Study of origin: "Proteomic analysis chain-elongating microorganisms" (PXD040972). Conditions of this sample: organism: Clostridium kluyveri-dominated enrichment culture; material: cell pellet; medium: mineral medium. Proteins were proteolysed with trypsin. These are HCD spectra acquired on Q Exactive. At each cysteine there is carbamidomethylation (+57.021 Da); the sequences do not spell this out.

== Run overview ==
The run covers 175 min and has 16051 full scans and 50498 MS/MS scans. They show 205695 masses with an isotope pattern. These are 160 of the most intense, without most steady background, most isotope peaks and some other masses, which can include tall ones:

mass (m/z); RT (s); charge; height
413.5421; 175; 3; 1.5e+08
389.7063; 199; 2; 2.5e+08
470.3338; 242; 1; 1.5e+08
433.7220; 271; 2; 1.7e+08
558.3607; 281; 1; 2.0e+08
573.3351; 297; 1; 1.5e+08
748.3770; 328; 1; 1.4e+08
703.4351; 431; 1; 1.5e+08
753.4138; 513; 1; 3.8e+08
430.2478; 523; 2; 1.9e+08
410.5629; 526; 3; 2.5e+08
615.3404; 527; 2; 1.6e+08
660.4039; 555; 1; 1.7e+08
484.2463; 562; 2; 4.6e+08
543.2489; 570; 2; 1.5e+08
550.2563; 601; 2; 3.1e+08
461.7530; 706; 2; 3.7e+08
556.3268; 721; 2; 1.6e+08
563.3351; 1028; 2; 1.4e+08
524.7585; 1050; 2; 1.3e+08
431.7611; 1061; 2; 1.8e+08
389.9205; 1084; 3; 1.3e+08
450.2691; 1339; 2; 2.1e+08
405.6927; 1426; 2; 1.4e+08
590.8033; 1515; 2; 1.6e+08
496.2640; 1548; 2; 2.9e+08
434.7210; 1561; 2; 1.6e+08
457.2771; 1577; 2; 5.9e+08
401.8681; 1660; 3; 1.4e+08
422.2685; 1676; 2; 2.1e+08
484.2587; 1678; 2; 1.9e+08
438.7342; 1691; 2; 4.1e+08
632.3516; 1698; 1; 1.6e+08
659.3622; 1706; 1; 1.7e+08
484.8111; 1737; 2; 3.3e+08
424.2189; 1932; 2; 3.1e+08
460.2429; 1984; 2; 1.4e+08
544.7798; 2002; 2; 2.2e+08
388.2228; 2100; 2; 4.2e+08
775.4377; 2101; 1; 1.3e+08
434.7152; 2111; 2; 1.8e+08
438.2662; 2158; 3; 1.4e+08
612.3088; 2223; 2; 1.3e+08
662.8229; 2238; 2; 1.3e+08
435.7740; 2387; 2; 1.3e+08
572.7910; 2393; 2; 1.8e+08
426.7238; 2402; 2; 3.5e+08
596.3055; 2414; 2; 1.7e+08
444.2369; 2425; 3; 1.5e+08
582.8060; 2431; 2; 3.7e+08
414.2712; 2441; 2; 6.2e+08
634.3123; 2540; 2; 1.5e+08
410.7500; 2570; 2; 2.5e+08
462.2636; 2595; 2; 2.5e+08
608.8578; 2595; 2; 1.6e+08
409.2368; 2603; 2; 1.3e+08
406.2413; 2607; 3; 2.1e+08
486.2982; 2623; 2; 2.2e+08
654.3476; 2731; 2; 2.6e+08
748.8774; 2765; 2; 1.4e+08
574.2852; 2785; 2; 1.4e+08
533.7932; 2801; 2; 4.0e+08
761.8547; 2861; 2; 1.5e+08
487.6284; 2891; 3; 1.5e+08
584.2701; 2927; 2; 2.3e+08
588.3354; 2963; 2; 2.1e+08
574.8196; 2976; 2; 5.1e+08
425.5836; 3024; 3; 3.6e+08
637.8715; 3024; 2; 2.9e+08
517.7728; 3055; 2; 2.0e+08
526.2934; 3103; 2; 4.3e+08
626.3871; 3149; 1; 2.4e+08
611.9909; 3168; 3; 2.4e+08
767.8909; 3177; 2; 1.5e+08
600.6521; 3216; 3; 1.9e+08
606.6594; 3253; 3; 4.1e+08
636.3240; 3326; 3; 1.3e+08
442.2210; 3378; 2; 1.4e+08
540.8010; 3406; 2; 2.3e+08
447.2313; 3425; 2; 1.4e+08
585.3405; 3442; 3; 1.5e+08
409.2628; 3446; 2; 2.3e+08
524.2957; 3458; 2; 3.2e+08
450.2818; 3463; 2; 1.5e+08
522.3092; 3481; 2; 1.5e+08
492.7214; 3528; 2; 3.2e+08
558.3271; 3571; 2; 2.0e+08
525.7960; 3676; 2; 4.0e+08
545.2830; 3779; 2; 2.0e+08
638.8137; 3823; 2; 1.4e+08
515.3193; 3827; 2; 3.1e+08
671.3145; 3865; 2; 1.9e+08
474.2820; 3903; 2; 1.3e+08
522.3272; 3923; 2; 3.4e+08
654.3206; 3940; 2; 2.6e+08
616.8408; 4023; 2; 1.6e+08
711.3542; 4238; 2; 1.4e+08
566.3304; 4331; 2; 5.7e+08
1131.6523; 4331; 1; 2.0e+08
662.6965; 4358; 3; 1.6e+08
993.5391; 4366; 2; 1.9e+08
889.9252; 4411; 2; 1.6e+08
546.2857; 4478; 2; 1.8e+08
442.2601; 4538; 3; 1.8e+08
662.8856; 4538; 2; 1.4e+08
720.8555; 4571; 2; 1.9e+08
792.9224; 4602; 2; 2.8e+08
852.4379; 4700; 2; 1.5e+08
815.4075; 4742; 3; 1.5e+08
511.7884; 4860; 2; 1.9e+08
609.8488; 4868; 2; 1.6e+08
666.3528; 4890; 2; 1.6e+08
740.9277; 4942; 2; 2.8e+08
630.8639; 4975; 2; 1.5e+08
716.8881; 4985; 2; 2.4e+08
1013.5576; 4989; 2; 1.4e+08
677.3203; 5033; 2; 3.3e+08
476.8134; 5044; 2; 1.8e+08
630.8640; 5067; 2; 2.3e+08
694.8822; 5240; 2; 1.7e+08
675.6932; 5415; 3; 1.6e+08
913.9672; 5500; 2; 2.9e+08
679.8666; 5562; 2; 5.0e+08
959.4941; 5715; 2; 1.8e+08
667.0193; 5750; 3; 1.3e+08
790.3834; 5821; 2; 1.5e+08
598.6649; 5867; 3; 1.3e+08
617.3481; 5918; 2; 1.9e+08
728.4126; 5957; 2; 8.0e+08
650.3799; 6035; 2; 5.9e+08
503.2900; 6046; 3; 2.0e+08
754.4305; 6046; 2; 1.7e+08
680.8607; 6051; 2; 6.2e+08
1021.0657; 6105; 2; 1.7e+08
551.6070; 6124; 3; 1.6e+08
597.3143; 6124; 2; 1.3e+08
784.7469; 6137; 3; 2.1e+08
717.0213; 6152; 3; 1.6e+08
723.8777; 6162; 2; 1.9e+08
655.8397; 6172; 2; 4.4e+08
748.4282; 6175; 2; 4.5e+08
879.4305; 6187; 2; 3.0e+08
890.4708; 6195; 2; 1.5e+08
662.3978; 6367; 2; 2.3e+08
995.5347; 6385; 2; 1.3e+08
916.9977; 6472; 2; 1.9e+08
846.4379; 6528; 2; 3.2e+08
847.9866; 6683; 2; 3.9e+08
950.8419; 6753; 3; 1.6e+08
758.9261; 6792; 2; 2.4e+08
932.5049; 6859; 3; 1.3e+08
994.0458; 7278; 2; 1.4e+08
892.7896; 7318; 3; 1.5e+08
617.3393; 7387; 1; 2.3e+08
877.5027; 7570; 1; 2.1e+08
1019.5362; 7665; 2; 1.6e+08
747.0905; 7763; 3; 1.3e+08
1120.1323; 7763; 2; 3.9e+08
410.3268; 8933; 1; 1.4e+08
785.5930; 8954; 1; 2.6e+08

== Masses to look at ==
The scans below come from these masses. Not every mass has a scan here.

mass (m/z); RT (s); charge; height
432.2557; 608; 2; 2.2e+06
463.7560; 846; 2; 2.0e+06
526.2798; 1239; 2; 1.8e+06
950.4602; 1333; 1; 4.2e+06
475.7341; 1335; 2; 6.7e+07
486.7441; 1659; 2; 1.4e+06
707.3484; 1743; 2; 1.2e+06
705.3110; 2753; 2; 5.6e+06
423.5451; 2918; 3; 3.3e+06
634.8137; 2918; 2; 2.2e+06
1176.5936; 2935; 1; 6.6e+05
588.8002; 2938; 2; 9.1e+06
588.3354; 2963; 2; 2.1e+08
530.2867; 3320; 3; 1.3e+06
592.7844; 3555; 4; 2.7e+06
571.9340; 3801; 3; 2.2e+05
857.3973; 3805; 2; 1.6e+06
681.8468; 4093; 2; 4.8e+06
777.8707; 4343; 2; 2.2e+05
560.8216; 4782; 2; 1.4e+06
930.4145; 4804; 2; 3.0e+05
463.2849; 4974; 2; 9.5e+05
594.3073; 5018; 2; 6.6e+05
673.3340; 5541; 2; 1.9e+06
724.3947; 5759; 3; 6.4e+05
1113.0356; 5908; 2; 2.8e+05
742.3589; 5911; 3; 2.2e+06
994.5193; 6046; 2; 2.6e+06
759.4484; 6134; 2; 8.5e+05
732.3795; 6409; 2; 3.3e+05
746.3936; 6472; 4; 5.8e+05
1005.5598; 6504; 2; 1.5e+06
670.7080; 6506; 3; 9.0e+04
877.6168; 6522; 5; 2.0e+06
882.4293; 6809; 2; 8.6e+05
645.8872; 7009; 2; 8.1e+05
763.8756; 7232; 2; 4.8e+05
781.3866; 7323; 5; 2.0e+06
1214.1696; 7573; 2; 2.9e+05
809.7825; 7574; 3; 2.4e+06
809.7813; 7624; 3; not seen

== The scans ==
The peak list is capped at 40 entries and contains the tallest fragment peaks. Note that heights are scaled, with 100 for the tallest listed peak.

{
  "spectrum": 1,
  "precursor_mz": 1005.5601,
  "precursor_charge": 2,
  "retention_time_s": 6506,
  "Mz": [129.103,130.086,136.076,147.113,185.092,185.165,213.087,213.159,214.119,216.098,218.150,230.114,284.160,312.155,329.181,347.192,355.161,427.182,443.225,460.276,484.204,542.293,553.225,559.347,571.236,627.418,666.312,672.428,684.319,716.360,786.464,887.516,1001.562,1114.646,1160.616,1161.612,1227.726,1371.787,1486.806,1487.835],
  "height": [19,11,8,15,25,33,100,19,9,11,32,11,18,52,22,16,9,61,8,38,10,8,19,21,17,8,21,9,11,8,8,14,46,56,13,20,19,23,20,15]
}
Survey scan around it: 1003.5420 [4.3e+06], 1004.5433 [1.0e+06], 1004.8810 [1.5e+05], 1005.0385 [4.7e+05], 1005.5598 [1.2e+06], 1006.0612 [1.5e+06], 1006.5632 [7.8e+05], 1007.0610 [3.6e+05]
Peak identities: 147.113 (y_1 +K); 218.150 (y_2 +A); 347.192 (y_3 +E); 460.276 (y_4 +L); 559.347 (y_5 +V); 672.428 (y_6 +L); 786.464 (y_7 +N); 887.516 (y_8 +T); 1001.562 (y_9 +N); 1114.646 (y_10 +I); 1227.726 (y_11 +I); 1371.787 (y_13 +GS); 1486.806 (y_14 +D); 213.159 (b_2 +VL); 129.103 (y_1-H2O); 130.086 (y_1-NH3); 329.181 (y_3-H2O); 185.165 (a_2); 185.092 (int PD-CO); 213.087 (int PD); 216.098 (int NT); 312.155 (int PDV); 427.182 (int PDVD); 443.225 (int INTN); 484.204 (int PDVDG); 571.236 (int PDVDGS)
Best hit: VLPDVDGSIINTNLVLEAK
How sure: 99%

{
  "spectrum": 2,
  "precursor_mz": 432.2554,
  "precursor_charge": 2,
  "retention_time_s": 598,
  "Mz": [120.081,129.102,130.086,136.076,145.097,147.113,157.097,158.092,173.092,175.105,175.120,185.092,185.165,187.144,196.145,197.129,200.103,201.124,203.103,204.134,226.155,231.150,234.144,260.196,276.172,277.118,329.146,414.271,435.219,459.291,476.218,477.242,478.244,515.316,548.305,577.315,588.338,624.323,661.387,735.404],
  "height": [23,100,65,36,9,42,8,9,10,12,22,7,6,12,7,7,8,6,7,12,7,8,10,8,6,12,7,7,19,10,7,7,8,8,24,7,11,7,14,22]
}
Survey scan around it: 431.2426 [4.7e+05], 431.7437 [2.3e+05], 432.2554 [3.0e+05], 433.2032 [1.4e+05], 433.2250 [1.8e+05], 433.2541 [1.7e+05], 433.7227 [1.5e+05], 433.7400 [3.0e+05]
Peak identities: 147.113 (y_1 +K); 260.196 (y_2 +I); 459.291 (y_4 +AQ); 588.338 (y_5 +E); 735.404 (y_6 +F); 276.172 (b_2 +KF); 129.102 (y_1-H2O); 130.086 (y_1-NH3); 329.146 (int EAQ); 120.081 (immonium F)
Best hit: KFEAQIK
How sure: 85%
Other possibilities: another sequence or form [15%]

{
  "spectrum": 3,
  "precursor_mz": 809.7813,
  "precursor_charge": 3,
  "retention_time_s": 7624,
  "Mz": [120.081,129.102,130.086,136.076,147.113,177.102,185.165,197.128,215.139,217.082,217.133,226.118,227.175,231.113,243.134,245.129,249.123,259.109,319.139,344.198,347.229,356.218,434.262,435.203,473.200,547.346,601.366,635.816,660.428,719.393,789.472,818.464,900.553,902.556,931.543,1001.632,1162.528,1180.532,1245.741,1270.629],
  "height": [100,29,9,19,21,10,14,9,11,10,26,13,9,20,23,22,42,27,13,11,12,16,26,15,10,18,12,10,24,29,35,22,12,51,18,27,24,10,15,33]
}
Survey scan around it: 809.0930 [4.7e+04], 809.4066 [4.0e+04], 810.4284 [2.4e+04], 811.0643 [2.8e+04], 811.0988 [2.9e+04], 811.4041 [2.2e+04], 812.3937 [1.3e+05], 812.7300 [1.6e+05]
Peak identities: 147.113 (y_1 +K); 719.393 (y_7); 818.464 (y_8 +V); 931.543 (y_9 +L); 1270.629 (b_12); 635.816 (b_12 2+); 129.102 (y_1-H2O); 130.086 (y_1-NH3); 215.139 (y_4-NH3 2+)
Best hit: ASEEIIRDGIADIILVGSESVIK
How sure: 60%
Other possibilities: another sequence or form [40%]

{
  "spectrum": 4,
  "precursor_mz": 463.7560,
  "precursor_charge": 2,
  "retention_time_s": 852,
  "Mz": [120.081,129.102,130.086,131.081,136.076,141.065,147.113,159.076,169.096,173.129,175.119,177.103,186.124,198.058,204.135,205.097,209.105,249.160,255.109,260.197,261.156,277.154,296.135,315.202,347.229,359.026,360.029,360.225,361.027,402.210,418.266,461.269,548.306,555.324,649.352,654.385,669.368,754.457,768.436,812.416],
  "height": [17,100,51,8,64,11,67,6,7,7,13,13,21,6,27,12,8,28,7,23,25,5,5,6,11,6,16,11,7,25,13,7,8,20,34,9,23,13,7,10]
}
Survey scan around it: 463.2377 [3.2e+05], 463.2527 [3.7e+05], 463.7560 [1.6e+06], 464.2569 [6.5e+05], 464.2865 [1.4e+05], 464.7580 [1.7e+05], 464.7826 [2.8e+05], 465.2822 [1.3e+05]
Peak identities: 147.113 (y_1 +K); 260.197 (y_2 +I); 347.229 (y_3 +S); 418.266 (y_4 +A); 555.324 (y_5 +H); 768.436 (y_7 +NV); 159.076 (b_2 +GT); 129.102 (y_1-H2O); 130.086 (y_1-NH3); 141.065 (b_2-H2O); 255.109 (b_3-H2O); 131.081 (a_2); 296.135 (int HAS)
Best hit: GTNVHASIK
How sure: 99%

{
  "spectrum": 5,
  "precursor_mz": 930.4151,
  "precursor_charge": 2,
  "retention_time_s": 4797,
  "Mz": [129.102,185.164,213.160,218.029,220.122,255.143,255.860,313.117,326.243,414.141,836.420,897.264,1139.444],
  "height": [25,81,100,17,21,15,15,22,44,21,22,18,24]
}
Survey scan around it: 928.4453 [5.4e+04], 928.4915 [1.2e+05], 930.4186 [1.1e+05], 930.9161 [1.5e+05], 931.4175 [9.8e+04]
Peak identities: 1139.444 (y_9); 213.160 (b_2 +VI); 326.243 (b_3 +L); 129.102 (y_1-H2O); 185.164 (a_2)
Best hit: VILMTYCQMDEEEAK
How sure: 60%
Other possibilities: another sequence or form [40%]

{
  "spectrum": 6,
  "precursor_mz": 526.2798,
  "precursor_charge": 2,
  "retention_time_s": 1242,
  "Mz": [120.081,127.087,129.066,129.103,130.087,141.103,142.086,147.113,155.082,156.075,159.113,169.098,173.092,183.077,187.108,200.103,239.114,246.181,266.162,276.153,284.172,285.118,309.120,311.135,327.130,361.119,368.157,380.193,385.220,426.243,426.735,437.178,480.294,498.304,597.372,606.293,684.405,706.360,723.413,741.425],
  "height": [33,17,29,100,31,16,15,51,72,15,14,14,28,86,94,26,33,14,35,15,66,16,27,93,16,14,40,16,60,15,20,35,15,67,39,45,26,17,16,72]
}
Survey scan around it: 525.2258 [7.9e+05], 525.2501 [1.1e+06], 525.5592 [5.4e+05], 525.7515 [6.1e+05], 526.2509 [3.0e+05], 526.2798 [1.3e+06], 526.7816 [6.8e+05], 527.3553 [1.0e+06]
Peak identities: 147.113 (y_1 +K); 284.172 (y_2 +H); 385.220 (y_3 +T); 498.304 (y_4 +L); 597.372 (y_5 +V); 684.405 (y_6 +S); 741.425 (y_7 +G); 183.077 (b_2 +[Gln->pyro-Glu]-QA); 311.135 (b_3 +Q); 368.157 (b_4 +G); 129.103 (y_1-H2O); 130.087 (y_1-NH3); 266.162 (y_2-H2O); 480.294 (y_4-H2O); 723.413 (y_7-H2O); 426.243 (y_8-H2O 2+); 426.735 (y_8-NH3 2+); 437.178 (b_5-H2O); 155.082 (a_2); 159.113 (int SV-CO); 169.098 (int SV-H2O); 187.108 (int SV); 200.103 (int AQ); 239.114 (int TH)
Best hit: [Gln->pyro-Glu]-QAQGSVLTHK
How sure: 99%

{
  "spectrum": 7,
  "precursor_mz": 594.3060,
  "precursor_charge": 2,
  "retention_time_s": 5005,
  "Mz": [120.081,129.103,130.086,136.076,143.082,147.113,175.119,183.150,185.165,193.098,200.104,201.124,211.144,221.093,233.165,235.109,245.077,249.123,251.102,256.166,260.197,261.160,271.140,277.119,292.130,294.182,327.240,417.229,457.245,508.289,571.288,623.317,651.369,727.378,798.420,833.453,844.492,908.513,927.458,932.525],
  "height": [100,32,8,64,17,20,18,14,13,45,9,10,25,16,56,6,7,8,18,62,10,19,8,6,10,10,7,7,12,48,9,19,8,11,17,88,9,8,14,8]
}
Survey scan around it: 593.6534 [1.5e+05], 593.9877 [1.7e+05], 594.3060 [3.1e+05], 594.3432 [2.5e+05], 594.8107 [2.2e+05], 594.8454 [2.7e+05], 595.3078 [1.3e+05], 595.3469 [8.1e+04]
Peak identities: 147.113 (y_1 +K); 294.182 (y_2 +F); 457.245 (y_3 +Y); 571.288 (y_4 +N); 727.378 (y_6 +GV); 798.420 (y_7 +A); 927.458 (y_8 +E); 261.160 (b_2 +LF); 129.103 (y_1-H2O); 130.086 (y_1-NH3); 233.165 (a_2); 271.140 (int GVN); 120.081 (immonium F); 136.076 (immonium Y)
Best hit: LFEAGVNYFK
How sure: 95%

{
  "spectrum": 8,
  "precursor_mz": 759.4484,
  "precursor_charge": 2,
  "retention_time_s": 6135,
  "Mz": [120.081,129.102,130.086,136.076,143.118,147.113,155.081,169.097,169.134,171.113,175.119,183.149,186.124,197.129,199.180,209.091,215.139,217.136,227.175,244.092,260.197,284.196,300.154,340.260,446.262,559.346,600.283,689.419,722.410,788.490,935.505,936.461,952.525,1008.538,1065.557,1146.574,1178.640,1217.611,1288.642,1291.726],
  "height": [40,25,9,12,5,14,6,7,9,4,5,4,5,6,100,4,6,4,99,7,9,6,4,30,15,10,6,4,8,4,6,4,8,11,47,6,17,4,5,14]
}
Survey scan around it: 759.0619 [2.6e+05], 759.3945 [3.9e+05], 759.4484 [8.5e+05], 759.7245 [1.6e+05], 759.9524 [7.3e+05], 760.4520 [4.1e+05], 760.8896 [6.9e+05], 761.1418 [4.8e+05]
Peak identities: 147.113 (y_1 +K); 260.197 (y_2 +I); 446.262 (y_4 +GE); 559.346 (y_5 +L); 722.410 (y_6 +Y); 1008.538 (y_9 +GTQ); 1065.557 (y_10 +G); 1178.640 (y_11 +I); 1291.726 (y_12 +L); 227.175 (b_2 +II); 340.260 (b_3 +L); 129.102 (y_1-H2O); 130.086 (y_1-NH3); 199.180 (a_2); 143.118 (int IG-CO); 171.113 (int IG); 284.196 (int LIG); 300.154 (int LGE); 136.076 (immonium Y)
Best hit: IILIGGTQYLGEIK
How sure: 99%

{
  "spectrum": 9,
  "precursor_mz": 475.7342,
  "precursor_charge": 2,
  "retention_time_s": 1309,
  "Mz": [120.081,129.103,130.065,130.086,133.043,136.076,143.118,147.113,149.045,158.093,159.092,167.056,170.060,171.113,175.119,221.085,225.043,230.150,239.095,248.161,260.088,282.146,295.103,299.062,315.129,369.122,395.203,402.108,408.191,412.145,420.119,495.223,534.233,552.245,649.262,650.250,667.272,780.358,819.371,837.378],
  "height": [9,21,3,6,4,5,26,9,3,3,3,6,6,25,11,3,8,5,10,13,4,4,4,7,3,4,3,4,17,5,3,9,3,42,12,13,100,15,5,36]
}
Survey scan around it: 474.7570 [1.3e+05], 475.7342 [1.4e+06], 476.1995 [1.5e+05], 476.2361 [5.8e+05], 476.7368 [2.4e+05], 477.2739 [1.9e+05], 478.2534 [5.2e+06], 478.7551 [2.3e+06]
Peak identities: 147.113 (y_1 +K); 248.161 (y_2 +T); 408.191 (y_3 +C); 495.223 (y_4 +S); 552.245 (y_5 +G); 667.272 (y_6 +N[Deamidated]); 780.358 (y_7 +L); 837.378 (y_8 +G); 171.113 (b_2 +LG); 129.103 (y_1-H2O); 130.086 (y_1-NH3); 230.150 (y_2-H2O); 534.233 (y_5-H2O); 649.262 (y_6-H2O); 650.250 (y_6-NH3); 819.371 (y_8-H2O); 143.118 (a_2); 260.088 (int N[Deamidated]GS); 420.119 (int N[Deamidated]GSC); 133.043 (immonium C(cam))
Best hit: LGLN[Deamidated]GSCTK
How sure: 99%

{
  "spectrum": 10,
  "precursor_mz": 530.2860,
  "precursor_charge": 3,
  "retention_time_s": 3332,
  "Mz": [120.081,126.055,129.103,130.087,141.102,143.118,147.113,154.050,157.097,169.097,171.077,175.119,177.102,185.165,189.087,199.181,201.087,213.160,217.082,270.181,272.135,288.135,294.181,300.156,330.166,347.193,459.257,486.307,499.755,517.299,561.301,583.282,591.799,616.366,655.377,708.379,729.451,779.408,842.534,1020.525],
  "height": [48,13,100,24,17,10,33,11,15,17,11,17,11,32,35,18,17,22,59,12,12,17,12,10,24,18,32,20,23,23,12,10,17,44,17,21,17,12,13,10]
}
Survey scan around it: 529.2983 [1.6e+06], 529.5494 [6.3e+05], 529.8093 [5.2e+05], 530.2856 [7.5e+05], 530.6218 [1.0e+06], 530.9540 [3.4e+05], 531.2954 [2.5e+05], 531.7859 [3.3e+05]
Peak identities: 147.113 (y_1 +K); 1020.525 (y_9); 157.097 (b_2 +GV); 130.087 (y_1-NH3); 708.379 (y_13-NH3 2+); 129.103 (a_2); 300.156 (int VEA)
Best hit: GVEAVLAIKEN[Deamidated]SETK
How sure: 45%
Other possibilities: another sequence or form [55%]

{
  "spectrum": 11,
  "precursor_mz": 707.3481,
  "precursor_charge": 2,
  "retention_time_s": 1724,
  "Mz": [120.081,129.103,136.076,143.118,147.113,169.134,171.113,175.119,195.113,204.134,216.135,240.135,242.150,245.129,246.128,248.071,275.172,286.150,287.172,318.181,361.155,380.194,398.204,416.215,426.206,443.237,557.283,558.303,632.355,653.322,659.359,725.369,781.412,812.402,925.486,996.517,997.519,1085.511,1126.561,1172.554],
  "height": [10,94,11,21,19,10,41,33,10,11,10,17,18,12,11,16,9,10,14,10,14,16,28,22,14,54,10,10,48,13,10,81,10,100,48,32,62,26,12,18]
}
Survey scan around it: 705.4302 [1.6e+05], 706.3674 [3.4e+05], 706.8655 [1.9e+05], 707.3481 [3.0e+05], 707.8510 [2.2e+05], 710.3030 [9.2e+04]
Peak identities: 175.119 (y_1 +R); 443.237 (y_4 +PGN); 557.283 (y_5 +N); 725.369 (y_7 +PA); 812.402 (y_8 +S); 925.486 (y_9 +I); 1085.511 (y_10 +C); 1172.554 (y_11 +S); 171.113 (b_2 +VA); 242.150 (b_3 +A); 426.206 (y_4-NH3); 143.118 (a_2); 248.071 (int SC); 361.155 (int SCI); 380.194 (int PANP)
Best hit: VAASCISPANPGNR
How sure: 99%

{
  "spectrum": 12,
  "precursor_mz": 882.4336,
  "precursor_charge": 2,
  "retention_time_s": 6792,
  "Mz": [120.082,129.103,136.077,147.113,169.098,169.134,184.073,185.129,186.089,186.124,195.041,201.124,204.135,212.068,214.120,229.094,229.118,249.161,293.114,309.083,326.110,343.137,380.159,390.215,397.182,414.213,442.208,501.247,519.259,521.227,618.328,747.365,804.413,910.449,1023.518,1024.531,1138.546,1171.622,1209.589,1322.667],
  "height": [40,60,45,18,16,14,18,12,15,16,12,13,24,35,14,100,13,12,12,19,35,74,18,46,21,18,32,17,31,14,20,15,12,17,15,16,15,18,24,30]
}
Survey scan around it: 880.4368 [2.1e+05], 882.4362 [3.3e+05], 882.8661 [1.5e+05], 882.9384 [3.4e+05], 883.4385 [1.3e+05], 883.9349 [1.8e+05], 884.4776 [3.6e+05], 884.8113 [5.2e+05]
Peak identities: 147.113 (y_1 +K); 204.135 (y_2 +G); 390.215 (y_3 +W); 519.259 (y_4 +E); 618.328 (y_5 +V); 747.365 (y_6 +E); 1023.518 (y_8 +LY); 1138.546 (y_9 +D); 1209.589 (y_10 +A); 1322.667 (y_11 +L); 229.094 (b_2 +NN); 343.137 (b_3 +N); 442.208 (b_4 +V); 129.103 (y_1-H2O); 186.124 (y_2-H2O); 501.247 (y_4-H2O); 212.068 (b_2-NH3); 326.110 (b_3-NH3); 414.213 (a_4); 185.129 (int LA); 201.124 (int DL-CO); 214.120 (int NV); 229.118 (int DL); 293.114 (int YE); 521.227 (int DLYE); 136.077 (immonium Y)
Best hit: NNNVLADLYEVEWGK
How sure: 99%

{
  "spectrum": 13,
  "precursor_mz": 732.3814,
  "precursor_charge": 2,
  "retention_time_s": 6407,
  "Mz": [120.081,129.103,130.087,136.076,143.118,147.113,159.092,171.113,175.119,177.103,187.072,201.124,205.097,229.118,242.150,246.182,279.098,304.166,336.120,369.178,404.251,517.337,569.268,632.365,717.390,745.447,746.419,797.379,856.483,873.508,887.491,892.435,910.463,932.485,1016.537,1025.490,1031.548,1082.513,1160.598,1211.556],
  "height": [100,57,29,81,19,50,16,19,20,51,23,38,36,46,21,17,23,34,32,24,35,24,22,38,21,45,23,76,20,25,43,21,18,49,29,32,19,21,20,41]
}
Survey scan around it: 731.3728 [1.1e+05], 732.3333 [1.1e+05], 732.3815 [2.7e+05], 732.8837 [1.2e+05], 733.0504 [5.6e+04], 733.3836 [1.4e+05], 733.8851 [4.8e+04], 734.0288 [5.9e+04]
Peak identities: 147.113 (y_1 +K); 404.251 (y_4 +GSL); 632.365 (y_6 +LD); 932.485 (y_8 +WN); 1031.548 (y_9 +V); 1160.598 (y_10 +E); 205.097 (b_2 +GF); 304.166 (b_3 +V); 129.103 (y_1-H2O); 130.087 (y_1-NH3); 177.103 (a_2); 120.081 (immonium F); 159.092 (immonium W)
Best hit: GFVEVWNLDGSLK
How sure: 98%

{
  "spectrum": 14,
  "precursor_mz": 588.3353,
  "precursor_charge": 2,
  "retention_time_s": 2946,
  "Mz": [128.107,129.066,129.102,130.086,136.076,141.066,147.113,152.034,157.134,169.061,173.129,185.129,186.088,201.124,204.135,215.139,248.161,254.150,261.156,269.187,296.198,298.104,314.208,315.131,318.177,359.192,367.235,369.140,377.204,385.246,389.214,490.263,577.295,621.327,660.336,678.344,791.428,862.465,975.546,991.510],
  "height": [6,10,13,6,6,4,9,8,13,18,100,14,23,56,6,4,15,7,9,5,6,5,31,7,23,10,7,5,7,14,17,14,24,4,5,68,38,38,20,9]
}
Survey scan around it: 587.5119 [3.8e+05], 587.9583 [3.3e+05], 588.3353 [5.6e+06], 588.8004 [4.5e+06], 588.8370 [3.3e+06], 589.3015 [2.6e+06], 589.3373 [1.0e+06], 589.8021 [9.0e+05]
Peak identities: 147.113 (y_1 +K); 204.135 (y_2 +G); 261.156 (y_3 +G); 678.344 (y_8); 791.428 (y_9 +I); 862.465 (y_10 +A); 975.546 (y_11 +L); 201.124 (b_2 +SI); 314.208 (b_3 +L); 385.246 (b_4 +A); 129.102 (y_1-H2O); 130.086 (y_1-NH3); 660.336 (y_8-H2O); 296.198 (b_3-H2O); 367.235 (b_4-H2O); 173.129 (a_2); 129.066 (int AG); 157.134 (int LA-CO); 185.129 (int LA); 186.088 (int AGG); 359.192 (int AISS)
Best hit: SILAISSTAAGGK
How sure: 75%
Other possibilities: another sequence or form [25%]

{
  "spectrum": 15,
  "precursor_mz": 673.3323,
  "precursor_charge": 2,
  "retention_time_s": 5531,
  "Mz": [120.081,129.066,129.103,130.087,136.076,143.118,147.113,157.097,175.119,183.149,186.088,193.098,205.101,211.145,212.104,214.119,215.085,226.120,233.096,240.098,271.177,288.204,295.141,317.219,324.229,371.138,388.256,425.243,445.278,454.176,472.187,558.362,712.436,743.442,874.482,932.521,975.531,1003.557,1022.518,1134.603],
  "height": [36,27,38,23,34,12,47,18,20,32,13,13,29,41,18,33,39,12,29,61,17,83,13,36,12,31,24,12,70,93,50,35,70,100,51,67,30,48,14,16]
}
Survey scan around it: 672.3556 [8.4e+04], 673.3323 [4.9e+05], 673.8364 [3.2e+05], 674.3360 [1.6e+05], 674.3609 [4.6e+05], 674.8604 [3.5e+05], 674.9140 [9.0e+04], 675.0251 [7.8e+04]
Peak identities: 147.113 (y_1 +K); 317.219 (y_3 +GL); 388.256 (y_4 +A); 445.278 (y_5 +G); 558.362 (y_6 +I); 743.442 (y_8 +AN); 874.482 (y_9 +M); 975.531 (y_10 +T); 240.098 (b_2 +[Gln->pyro-Glu]-QQ); 371.138 (b_3 +M); 472.187 (b_4 +T); 129.103 (y_1-H2O); 130.087 (y_1-NH3); 454.176 (b_4-H2O); 212.104 (a_2); 129.066 (int GA); 186.088 (int AN); 205.101 (int MT-CO); 215.085 (int MT-H2O); 233.096 (int MT)
Best hit: [Gln->pyro-Glu]-QQMTMANIGAGLK
How sure: 99%

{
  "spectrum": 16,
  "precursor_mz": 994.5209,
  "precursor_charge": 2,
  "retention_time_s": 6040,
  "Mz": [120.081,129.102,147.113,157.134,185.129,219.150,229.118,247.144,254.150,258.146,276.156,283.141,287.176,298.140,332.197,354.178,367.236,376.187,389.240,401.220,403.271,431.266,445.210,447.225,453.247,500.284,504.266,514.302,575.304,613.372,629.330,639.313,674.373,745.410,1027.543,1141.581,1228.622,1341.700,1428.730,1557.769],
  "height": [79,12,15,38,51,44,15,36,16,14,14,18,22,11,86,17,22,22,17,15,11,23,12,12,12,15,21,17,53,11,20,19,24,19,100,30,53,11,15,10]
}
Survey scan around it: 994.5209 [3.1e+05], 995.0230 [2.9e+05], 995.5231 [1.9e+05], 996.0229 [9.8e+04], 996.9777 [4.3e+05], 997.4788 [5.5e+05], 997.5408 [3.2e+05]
Peak identities: 147.113 (y_1 +K); 276.156 (y_2 +E); 389.240 (y_3 +I); 504.266 (y_4 +D); 575.304 (y_5 +A); 674.373 (y_6 +V); 745.410 (y_7 +A); 1027.543 (y_10 +PNA); 1141.581 (y_11 +N); 1228.622 (y_12 +S); 1341.700 (y_13 +I); 1428.730 (y_14 +S); 1557.769 (y_15 +E); 185.129 (b_2 +AI); 332.197 (b_3 +F); 431.266 (b_4 +V); 129.102 (y_1-H2O); 258.146 (y_2-H2O); 629.330 (b_6-H2O); 157.134 (a_2); 403.271 (a_4); 219.150 (int FV-CO); 229.118 (int VE); 247.144 (int FV); 283.141 (int PNA); 354.178 (int PNAA); 376.187 (int FVE); 453.247 (int PNAAV); 120.081 (immonium F)
Best hit: AIFVESISNPNAAVADIEK
How sure: 99%

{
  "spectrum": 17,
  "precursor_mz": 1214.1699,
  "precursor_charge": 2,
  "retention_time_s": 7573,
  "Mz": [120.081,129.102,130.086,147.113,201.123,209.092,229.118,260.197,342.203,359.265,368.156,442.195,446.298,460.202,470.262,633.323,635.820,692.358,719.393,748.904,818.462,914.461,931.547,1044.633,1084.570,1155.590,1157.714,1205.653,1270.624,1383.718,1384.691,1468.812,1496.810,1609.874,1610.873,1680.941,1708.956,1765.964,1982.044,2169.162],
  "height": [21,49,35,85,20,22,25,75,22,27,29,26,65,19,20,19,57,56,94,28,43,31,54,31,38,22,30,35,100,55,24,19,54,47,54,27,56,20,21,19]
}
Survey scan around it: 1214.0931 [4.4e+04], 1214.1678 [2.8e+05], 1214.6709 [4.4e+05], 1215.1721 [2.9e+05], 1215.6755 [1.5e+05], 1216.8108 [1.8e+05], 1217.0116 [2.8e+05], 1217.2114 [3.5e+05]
Peak identities: 147.113 (y_1 +K); 260.197 (y_2 +I); 359.265 (y_3 +V); 446.298 (y_4 +S); 719.393 (y_7 +GSE); 818.462 (y_8 +V); 931.547 (y_9 +L); 1044.633 (y_10 +I); 1157.714 (y_11 +I); 914.461 (b_8); 1084.570 (b_10 +GI); 1155.590 (b_11 +A); 1270.624 (b_12 +D); 635.820 (b_12 2+); 1383.718 (b_13 +I); 692.358 (b_13 2+); 1496.810 (b_14 +I); 748.904 (b_14 2+); 1609.874 (b_15 +L); 1708.956 (b_16 +V); 1765.964 (b_17 +G); 1982.044 (b_19 +SE); 129.102 (y_1-H2O); 130.086 (y_1-NH3); 1610.873 (y_16-H2O); 1205.653 (precursor-NH3 2+); 201.123 (int DI-CO); 229.118 (int DI); 342.203 (int DII)
Best hit: ASEEIIRDGIADIILVGSESVIK
How sure: 99%

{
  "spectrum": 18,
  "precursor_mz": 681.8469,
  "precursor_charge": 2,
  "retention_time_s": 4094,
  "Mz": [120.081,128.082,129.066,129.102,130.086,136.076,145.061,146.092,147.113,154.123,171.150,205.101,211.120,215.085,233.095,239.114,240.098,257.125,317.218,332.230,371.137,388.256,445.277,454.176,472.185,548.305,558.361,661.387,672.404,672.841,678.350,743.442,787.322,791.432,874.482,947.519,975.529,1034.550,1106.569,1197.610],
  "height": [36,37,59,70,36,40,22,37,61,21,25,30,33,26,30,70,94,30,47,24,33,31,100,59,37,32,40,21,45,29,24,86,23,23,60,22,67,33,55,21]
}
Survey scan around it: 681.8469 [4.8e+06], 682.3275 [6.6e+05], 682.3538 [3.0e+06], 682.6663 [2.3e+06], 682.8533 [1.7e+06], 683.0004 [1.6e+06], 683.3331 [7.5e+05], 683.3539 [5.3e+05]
Compared with scan 15, the neutral mass is about 17.03 Da heavier. Recurring here: scan 15's y_1, y_3, y_4, y_5, y_6, y_8, y_9 and y_10. Moved by the same mass: that scan's b_2 to 257.125.
Peak identities: 147.113 (y_1 +K); 317.218 (y_3 +GL); 388.256 (y_4 +A); 445.277 (y_5 +G); 558.361 (y_6 +I); 672.404 (y_7 +N); 743.442 (y_8 +A); 874.482 (y_9 +M); 975.529 (y_10 +T); 1106.569 (y_11 +M); 257.125 (b_2 +QQ); 129.102 (y_1-H2O); 130.086 (y_1-NH3); 239.114 (b_2-H2O); 240.098 (b_2-NH3); 371.137 (b_3-NH3); 472.185 (b_4-NH3); 787.322 (b_7-H2O); 672.841 (precursor-H2O 2+); 129.066 (int GA); 205.101 (int MT-CO); 215.085 (int MT-H2O); 233.095 (int MT)
Best hit: QQMTMANIGAGLK
How sure: 99%

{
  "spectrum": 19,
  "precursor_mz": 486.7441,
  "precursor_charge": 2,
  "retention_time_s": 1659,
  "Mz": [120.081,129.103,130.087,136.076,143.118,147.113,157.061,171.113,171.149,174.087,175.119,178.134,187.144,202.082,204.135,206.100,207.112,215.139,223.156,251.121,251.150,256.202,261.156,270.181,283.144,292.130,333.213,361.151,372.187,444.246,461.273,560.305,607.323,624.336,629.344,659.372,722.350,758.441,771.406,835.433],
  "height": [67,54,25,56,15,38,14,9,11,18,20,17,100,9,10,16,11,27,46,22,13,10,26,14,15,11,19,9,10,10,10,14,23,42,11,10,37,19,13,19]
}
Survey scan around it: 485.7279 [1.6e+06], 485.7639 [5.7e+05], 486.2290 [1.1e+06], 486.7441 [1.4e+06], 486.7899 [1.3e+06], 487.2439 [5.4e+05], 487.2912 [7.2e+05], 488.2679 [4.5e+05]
Peak identities: 147.113 (y_1 +K); 333.213 (y_3 +SV); 461.273 (y_4 +Q); 624.336 (y_5 +Y); 771.406 (y_6 +F); 202.082 (b_2 +NS); 129.103 (y_1-H2O); 130.087 (y_1-NH3); 444.246 (y_4-NH3); 174.087 (a_2); 120.081 (immonium F); 136.076 (immonium Y)
Best hit: NSFYQSVK
How sure: 95%

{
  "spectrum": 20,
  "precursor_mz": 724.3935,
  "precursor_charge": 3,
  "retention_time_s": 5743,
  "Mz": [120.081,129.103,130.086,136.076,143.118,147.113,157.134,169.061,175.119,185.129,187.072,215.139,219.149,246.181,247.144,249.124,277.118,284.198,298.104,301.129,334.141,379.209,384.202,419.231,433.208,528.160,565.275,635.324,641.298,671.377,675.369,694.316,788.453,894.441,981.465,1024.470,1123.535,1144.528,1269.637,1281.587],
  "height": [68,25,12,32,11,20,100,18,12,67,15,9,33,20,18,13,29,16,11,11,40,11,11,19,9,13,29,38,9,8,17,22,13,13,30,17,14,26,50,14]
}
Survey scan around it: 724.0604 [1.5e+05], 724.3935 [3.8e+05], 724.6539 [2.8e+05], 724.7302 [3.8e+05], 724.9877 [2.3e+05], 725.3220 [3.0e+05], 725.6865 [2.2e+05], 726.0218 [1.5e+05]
Peak identities: none
Best hit: unassigned

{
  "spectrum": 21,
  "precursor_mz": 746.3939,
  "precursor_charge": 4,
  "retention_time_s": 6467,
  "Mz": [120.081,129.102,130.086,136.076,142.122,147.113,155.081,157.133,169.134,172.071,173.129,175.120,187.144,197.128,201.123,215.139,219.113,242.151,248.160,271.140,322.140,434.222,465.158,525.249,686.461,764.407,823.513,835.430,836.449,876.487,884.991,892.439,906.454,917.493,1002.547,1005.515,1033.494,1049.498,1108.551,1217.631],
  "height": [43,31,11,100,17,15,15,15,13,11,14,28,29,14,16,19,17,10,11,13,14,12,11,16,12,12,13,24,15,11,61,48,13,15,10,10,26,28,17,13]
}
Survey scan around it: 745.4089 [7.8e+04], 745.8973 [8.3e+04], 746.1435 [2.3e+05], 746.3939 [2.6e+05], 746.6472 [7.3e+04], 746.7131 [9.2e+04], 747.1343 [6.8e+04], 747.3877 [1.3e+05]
Peak identities: 175.120 (y_1 +R); 686.461 (y_6); 823.513 (y_7 +H); 884.991 (y_16 2+); 215.139 (b_2 +LT); 876.487 (y_16-NH3 2+); 197.128 (b_2-H2O); 187.144 (a_2); 322.140 (int SAY); 465.158 (int N[Deamidated]GYE); 136.076 (immonium Y)
Best hit: LTN[Deamidated]GYEVSAYIPGIGHNLQEHSVVLIR picked at isotope +2
How sure: 60%
Other possibilities: another sequence or form [40%]

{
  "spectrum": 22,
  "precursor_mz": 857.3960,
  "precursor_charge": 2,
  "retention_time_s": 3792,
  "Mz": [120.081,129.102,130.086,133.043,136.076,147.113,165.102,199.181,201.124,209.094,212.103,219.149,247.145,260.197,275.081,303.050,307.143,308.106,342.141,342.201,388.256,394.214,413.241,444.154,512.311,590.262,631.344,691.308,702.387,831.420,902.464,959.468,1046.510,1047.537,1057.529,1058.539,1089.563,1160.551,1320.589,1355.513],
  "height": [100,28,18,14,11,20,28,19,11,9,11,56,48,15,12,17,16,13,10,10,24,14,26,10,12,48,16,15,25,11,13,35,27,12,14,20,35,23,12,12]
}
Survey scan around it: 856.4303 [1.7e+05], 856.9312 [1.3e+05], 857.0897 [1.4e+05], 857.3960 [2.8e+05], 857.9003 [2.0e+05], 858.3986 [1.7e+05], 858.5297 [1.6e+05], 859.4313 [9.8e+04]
Peak identities: 147.113 (y_1 +K); 260.197 (y_2 +I); 388.256 (y_4 +GA); 631.344 (y_6 +NE); 702.387 (y_7 +A); 831.420 (y_8 +E); 902.464 (y_9 +A); 959.468 (y_10 +G); 1046.510 (y_11 +S); 1160.551 (y_12 +N); 1320.589 (y_13 +C); 247.145 (b_2 +VF); 394.214 (b_3 +F); 129.102 (y_1-H2O); 130.086 (y_1-NH3); 219.149 (a_2); 275.081 (int CN); 308.106 (int FC); 120.081 (immonium F); 133.043 (immonium C(cam))
Best hit: VFFCNSGAEANEGAIK
How sure: 99%

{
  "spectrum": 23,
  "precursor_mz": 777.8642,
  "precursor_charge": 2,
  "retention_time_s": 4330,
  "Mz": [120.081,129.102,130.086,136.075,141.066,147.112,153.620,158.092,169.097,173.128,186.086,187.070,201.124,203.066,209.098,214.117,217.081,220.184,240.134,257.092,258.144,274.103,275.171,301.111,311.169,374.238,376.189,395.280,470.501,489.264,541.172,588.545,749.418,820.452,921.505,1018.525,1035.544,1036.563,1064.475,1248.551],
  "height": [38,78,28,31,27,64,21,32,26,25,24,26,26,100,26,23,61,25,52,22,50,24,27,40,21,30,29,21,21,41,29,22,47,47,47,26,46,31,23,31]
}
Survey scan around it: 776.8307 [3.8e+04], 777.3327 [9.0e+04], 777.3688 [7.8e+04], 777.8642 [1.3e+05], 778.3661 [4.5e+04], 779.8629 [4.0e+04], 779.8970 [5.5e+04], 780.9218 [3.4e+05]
Peak identities: 147.112 (y_1 +K); 275.171 (y_2 +Q); 374.238 (y_3 +V); 489.264 (y_4 +D); 749.418 (y_6 +FL); 820.452 (y_7 +A); 921.505 (y_8 +T); 1035.544 (y_9 +N); 203.066 (b_2 +SD); 274.103 (b_3 +A); 129.102 (y_1-H2O); 130.086 (y_1-NH3); 258.144 (y_2-NH3); 1018.525 (y_9-NH3); 158.092 (int AN-CO); 186.086 (int AN); 187.070 (int DA); 301.111 (int DAN); 120.081 (immonium F)
Best hit: SDANMNTAFLDVQK picked at isotope +1
How sure: 85%
Other possibilities: SDAN[Deamidated]MNTAFLDVQK [15%]

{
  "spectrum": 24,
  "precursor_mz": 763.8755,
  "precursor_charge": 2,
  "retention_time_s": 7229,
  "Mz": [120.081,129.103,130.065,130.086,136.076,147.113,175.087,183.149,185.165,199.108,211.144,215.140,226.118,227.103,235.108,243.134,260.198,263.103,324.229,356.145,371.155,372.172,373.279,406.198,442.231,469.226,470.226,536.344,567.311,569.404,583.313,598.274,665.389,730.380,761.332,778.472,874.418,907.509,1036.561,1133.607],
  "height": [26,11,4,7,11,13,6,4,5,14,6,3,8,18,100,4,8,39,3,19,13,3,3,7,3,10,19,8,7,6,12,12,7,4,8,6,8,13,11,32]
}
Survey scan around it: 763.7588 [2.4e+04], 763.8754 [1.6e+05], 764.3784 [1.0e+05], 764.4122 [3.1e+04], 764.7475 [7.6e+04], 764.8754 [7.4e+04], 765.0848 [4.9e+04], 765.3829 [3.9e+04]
Peak identities: 147.113 (y_1 +K); 260.198 (y_2 +L); 373.279 (y_3 +L); 536.344 (y_4 +Y); 665.389 (y_5 +E); 778.472 (y_6 +I); 907.509 (y_7 +E); 1036.561 (y_8 +E); 1133.607 (y_9 +P); 567.311 (y_9 2+); 263.103 (b_2 +DF); 129.103 (y_1-H2O); 130.086 (y_1-NH3); 235.108 (a_2); 199.108 (int PE-CO); 215.140 (int EI-CO); 227.103 (int PE); 243.134 (int EI); 356.145 (int PEE); 406.198 (int IEY); 598.274 (int PEEIE); 761.332 (int PEEIEY); 120.081 (immonium F); 136.076 (immonium Y)
Best hit: DFMPEEIEYLLK
How sure: 99%

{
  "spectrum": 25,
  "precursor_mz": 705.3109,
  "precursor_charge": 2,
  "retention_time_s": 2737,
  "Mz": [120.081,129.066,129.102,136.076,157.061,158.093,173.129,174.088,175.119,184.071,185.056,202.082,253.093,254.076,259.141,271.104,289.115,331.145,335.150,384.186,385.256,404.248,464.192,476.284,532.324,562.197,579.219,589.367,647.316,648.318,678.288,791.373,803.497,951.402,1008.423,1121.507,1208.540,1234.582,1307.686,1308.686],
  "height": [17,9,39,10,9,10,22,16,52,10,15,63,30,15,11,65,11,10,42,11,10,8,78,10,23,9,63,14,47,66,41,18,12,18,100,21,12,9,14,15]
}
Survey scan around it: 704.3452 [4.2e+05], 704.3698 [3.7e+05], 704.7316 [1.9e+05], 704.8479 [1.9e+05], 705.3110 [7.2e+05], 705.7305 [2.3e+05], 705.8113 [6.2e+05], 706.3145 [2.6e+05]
Peak identities: 175.119 (y_1 +R); 335.150 (y_2 +C); 464.192 (y_3 +E); 579.219 (y_4 +N[Deamidated]); 678.288 (y_5 +V); 791.373 (y_6 +I); 951.402 (y_7 +C); 1008.423 (y_8 +G); 1121.507 (y_9 +I); 1208.540 (y_10 +S); 202.082 (b_2 +NS); 289.115 (b_3 +S); 158.093 (y_1-NH3); 562.197 (y_4-NH3); 184.071 (b_2-H2O); 185.056 (b_2-NH3); 271.104 (b_3-H2O); 384.186 (b_4-H2O); 174.088 (a_2); 331.145 (int IGC)
Best hit: NSSIGCIVN[Deamidated]ECR
How sure: 99%

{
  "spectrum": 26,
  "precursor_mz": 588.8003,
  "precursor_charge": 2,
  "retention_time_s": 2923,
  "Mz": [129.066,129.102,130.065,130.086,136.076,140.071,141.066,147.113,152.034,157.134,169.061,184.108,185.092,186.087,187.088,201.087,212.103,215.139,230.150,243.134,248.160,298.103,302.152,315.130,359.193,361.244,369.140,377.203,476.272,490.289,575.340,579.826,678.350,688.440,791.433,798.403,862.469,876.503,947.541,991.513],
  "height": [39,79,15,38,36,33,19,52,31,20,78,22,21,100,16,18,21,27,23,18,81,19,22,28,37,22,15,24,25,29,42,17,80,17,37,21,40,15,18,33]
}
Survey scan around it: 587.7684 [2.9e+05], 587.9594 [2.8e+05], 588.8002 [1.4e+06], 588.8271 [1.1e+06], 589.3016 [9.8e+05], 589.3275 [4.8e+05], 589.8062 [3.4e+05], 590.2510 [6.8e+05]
Peak identities: 147.113 (y_1 +K); 248.160 (y_2 +T); 377.203 (y_3 +E); 490.289 (y_4 +I); 678.350 (y_6 +GM); 791.433 (y_7 +L); 862.469 (y_8 +A); 991.513 (y_9 +E); 186.087 (b_2 +GQ); 315.130 (b_3 +E); 129.102 (y_1-H2O); 130.086 (y_1-NH3); 230.150 (y_2-H2O); 359.193 (y_3-H2O); 169.061 (b_2-NH3); 298.103 (b_3-NH3); 369.140 (b_4-NH3); 201.087 (int EA); 215.139 (int IE-CO); 243.134 (int IE); 302.152 (int LGM)
Best hit: GQEALGMIETK
How sure: 99%
Apparently also in the isolation window: QTASTIVDLTK (2+), giving 361.244 (y_3); 476.272 (y_4); 575.340 (y_5); 876.503 (y_8); 947.541 (y_9)

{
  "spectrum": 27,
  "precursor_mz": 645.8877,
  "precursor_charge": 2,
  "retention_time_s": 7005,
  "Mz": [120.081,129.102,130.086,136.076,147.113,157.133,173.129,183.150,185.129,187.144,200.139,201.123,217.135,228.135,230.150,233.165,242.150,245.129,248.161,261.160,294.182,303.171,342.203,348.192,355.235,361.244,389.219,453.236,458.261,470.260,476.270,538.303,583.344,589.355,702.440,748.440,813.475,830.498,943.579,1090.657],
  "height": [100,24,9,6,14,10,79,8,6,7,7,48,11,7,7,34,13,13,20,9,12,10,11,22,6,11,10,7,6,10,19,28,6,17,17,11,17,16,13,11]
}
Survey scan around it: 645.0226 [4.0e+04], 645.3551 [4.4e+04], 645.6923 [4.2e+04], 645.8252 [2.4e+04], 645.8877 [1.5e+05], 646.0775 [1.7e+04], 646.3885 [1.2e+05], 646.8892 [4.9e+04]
Peak identities: 147.113 (y_1 +K); 248.161 (y_2 +T); 361.244 (y_3 +I); 476.270 (y_4 +D); 589.355 (y_5 +L); 702.440 (y_6 +L); 830.498 (y_7 +Q); 943.579 (y_8 +I); 1090.657 (y_9 +F); 201.123 (b_2 +SL); 348.192 (b_3 +F); 129.102 (y_1-H2O); 130.086 (y_1-NH3); 230.150 (y_2-H2O); 458.261 (y_4-H2O); 813.475 (y_7-NH3); 173.129 (a_2); 233.165 (int LF-CO); 242.150 (int IQ); 261.160 (int LF); 342.203 (int LLD); 355.235 (int IQL); 389.219 (int FIQ); 470.260 (int QLLD); 120.081 (immonium F)
Best hit: SLFIQLLDITK
How sure: 99%

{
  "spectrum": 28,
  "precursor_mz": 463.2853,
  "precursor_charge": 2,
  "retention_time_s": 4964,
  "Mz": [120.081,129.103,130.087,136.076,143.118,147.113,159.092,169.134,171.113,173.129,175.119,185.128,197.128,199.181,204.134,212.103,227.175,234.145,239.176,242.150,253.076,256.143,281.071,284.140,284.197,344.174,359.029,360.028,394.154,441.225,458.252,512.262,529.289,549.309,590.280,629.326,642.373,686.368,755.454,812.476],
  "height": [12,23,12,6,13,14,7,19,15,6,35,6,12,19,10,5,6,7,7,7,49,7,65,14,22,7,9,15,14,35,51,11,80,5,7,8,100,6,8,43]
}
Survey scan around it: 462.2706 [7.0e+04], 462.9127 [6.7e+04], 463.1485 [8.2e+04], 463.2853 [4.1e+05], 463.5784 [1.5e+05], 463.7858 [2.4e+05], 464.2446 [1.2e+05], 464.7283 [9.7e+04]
Peak identities: 175.119 (y_1 +R); 458.252 (y_3 +PW); 529.289 (y_4 +A); 642.373 (y_5 +I); 755.454 (y_6 +I); 812.476 (y_7 +G); 171.113 (b_2 +LG); 284.197 (b_3 +I); 344.174 (y_2-NH3); 441.225 (y_3-NH3); 512.262 (y_4-NH3); 143.118 (a_2); 185.128 (int IA); 199.181 (int II-CO); 227.175 (int II); 256.143 (int PW-CO); 284.140 (int PW); 159.092 (immonium W)
Best hit: LGIIAPWR
How sure: 99%

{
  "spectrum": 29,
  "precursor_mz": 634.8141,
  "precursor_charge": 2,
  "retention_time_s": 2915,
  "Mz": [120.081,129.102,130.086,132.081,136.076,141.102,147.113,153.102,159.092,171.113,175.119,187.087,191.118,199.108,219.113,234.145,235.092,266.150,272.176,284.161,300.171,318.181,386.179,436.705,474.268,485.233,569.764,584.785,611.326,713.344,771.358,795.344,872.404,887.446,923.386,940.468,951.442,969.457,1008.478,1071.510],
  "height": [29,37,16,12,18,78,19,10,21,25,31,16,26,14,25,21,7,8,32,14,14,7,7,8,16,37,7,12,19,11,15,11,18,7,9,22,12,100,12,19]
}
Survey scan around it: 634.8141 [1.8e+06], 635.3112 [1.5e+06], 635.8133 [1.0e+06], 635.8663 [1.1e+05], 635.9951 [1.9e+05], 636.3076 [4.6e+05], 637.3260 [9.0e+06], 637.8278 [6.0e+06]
Peak identities: 175.119 (y_1 +R); 474.268 (y_4 +ALD); 611.326 (y_5 +H); 771.358 (y_6 +C); 386.179 (y_6 2+); 872.404 (y_7 +T); 436.705 (y_7 2+); 969.457 (y_8 +P); 485.233 (y_8 2+); 300.171 (b_2 +IW); 951.442 (y_8-H2O); 569.764 (y_9-NH3 2+); 272.176 (a_2); 171.113 (int PT-CO); 199.108 (int PT); 159.092 (immonium W)
Best hit: IWPTCHALDR
How sure: 99%

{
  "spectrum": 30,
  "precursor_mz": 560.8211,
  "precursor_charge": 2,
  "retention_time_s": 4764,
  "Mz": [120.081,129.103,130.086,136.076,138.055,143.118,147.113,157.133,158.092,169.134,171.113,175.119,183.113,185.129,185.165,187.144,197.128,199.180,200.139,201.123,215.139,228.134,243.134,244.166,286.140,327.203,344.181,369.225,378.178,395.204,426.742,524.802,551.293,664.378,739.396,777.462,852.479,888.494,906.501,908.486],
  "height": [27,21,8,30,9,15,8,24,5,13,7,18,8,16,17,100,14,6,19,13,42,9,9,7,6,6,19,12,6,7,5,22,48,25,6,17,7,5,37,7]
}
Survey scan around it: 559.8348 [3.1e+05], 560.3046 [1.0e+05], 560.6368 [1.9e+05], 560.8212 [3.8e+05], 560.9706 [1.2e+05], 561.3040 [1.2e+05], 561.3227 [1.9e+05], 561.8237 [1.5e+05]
Peak identities: 175.119 (y_1 +R); 395.204 (y_3 +GY); 551.293 (y_5 +GV); 664.378 (y_6 +I); 777.462 (y_7 +L); 906.501 (y_8 +E); 215.139 (b_2 +TL); 344.181 (b_3 +E); 158.092 (y_1-NH3); 378.178 (y_3-NH3); 888.494 (y_8-H2O); 197.128 (b_2-H2O); 187.144 (a_2); 143.118 (int IG-CO); 171.113 (int IG); 243.134 (int LE); 327.203 (int IGVG); 136.076 (immonium Y)
Best hit: TLELIGVGYR
How sure: 99%

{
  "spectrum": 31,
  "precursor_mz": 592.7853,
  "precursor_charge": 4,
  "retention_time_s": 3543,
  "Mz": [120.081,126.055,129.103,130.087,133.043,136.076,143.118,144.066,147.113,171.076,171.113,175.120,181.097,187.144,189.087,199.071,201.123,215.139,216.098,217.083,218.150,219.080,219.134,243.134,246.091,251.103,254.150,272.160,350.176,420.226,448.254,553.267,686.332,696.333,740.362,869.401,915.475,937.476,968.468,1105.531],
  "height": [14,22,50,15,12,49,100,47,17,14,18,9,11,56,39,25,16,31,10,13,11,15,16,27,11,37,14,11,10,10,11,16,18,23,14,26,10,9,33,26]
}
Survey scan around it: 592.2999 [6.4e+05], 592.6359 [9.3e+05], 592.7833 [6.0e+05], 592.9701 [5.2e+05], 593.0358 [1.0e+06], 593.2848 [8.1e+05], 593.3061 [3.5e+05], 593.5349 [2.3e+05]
Peak identities: 147.113 (y_1 +K); 218.150 (y_2 +A); 420.226 (y_4 +AM); 686.332 (y_6 +HE); 915.475 (y_8 +TK); 937.476 (y_16 2+); 217.083 (b_2 +DT); 129.103 (y_1-H2O); 130.087 (y_1-NH3); 201.123 (y_2-NH3); 199.071 (b_2-H2O); 189.087 (a_2); 133.043 (immonium C(cam)); 136.076 (immonium Y)
Best hit: DTN[Deamidated]YCTLDKIEVTKHEAMAK
How sure: 60%
Other possibilities: DTNYCTLDKIEVTKHEAMAK picked at isotope +1 [30%]

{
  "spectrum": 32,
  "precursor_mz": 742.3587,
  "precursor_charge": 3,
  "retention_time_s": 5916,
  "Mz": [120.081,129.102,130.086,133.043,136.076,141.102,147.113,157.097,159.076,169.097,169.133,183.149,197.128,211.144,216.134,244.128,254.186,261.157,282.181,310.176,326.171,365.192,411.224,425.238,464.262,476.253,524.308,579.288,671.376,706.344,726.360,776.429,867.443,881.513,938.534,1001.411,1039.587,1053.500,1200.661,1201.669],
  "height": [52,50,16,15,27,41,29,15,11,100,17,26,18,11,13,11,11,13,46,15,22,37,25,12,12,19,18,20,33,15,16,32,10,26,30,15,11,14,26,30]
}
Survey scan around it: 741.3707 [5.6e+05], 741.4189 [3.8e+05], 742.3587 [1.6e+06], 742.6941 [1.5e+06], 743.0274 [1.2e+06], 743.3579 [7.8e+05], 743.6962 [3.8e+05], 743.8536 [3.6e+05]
Peak identities: 147.113 (y_1 +K); 310.176 (y_2 +Y); 411.224 (y_3 +T); 524.308 (y_4 +L); 671.376 (y_5 +F); 881.513 (y_7 +PI); 938.534 (y_8 +G); 1039.587 (y_9 +T); 365.192 (b_3 +INH); 464.262 (b_4 +V); 579.288 (b_5 +D); 726.360 (b_6 +F); 1001.411 (b_8 +CD); 129.102 (y_1-H2O); 130.086 (y_1-NH3); 120.081 (immonium F); 133.043 (immonium C(cam)); 136.076 (immonium Y)
Best hit: INHVDFCDANTGPIFLTYK
How sure: 99%

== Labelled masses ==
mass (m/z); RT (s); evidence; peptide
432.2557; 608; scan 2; KFEAQIK
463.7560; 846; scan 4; GTNVHASIK
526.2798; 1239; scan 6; [Gln->pyro-Glu]-QAQGSVLTHK
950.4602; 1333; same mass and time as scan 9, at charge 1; LGLN[Deamidated]GSCTK
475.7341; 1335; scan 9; LGLN[Deamidated]GSCTK
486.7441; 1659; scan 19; NSFYQSVK
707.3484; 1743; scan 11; VAASCISPANPGNR
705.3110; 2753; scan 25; NSSIGCIVN[Deamidated]ECR
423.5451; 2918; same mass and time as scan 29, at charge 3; IWPTCHALDR
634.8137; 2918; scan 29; IWPTCHALDR
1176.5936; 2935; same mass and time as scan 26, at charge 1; GQEALGMIETK
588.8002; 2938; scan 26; GQEALGMIETK
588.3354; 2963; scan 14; SILAISSTAAGGK (uncertain)
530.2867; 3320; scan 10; GVEAVLAIKEN[Deamidated]SETK (only a guess)
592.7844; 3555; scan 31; DTN[Deamidated]YCTLDKIEVTKHEAMAK (uncertain)
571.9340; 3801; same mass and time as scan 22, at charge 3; VFFCNSGAEANEGAIK
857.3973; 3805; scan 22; VFFCNSGAEANEGAIK
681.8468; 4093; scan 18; QQMTMANIGAGLK
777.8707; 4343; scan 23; SDANMNTAFLDVQK picked at isotope +1
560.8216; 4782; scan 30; TLELIGVGYR
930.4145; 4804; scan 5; VILMTYCQMDEEEAK (uncertain)
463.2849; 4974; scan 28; LGIIAPWR
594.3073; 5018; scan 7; LFEAGVNYFK
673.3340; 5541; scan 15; [Gln->pyro-Glu]-QQMTMANIGAGLK
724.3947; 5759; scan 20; not assigned
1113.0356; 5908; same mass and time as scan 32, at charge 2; INHVDFCDANTGPIFLTYK
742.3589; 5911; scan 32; INHVDFCDANTGPIFLTYK
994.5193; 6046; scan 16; AIFVESISNPNAAVADIEK
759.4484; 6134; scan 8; IILIGGTQYLGEIK
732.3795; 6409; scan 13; GFVEVWNLDGSLK
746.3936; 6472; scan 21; LTN[Deamidated]GYEVSAYIPGIGHNLQEHSVVLIR picked at isotope +2 (uncertain)
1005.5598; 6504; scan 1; VLPDVDGSIINTNLVLEAK
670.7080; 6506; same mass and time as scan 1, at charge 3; VLPDVDGSIINTNLVLEAK
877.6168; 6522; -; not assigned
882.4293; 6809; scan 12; NNNVLADLYEVEWGK
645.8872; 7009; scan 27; SLFIQLLDITK
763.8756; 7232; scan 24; DFMPEEIEYLLK
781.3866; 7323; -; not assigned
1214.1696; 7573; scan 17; ASEEIIRDGIADIILVGSESVIK
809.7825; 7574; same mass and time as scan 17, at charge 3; ASEEIIRDGIADIILVGSESVIK
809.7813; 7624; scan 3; ASEEIIRDGIADIILVGSESVIK (uncertain)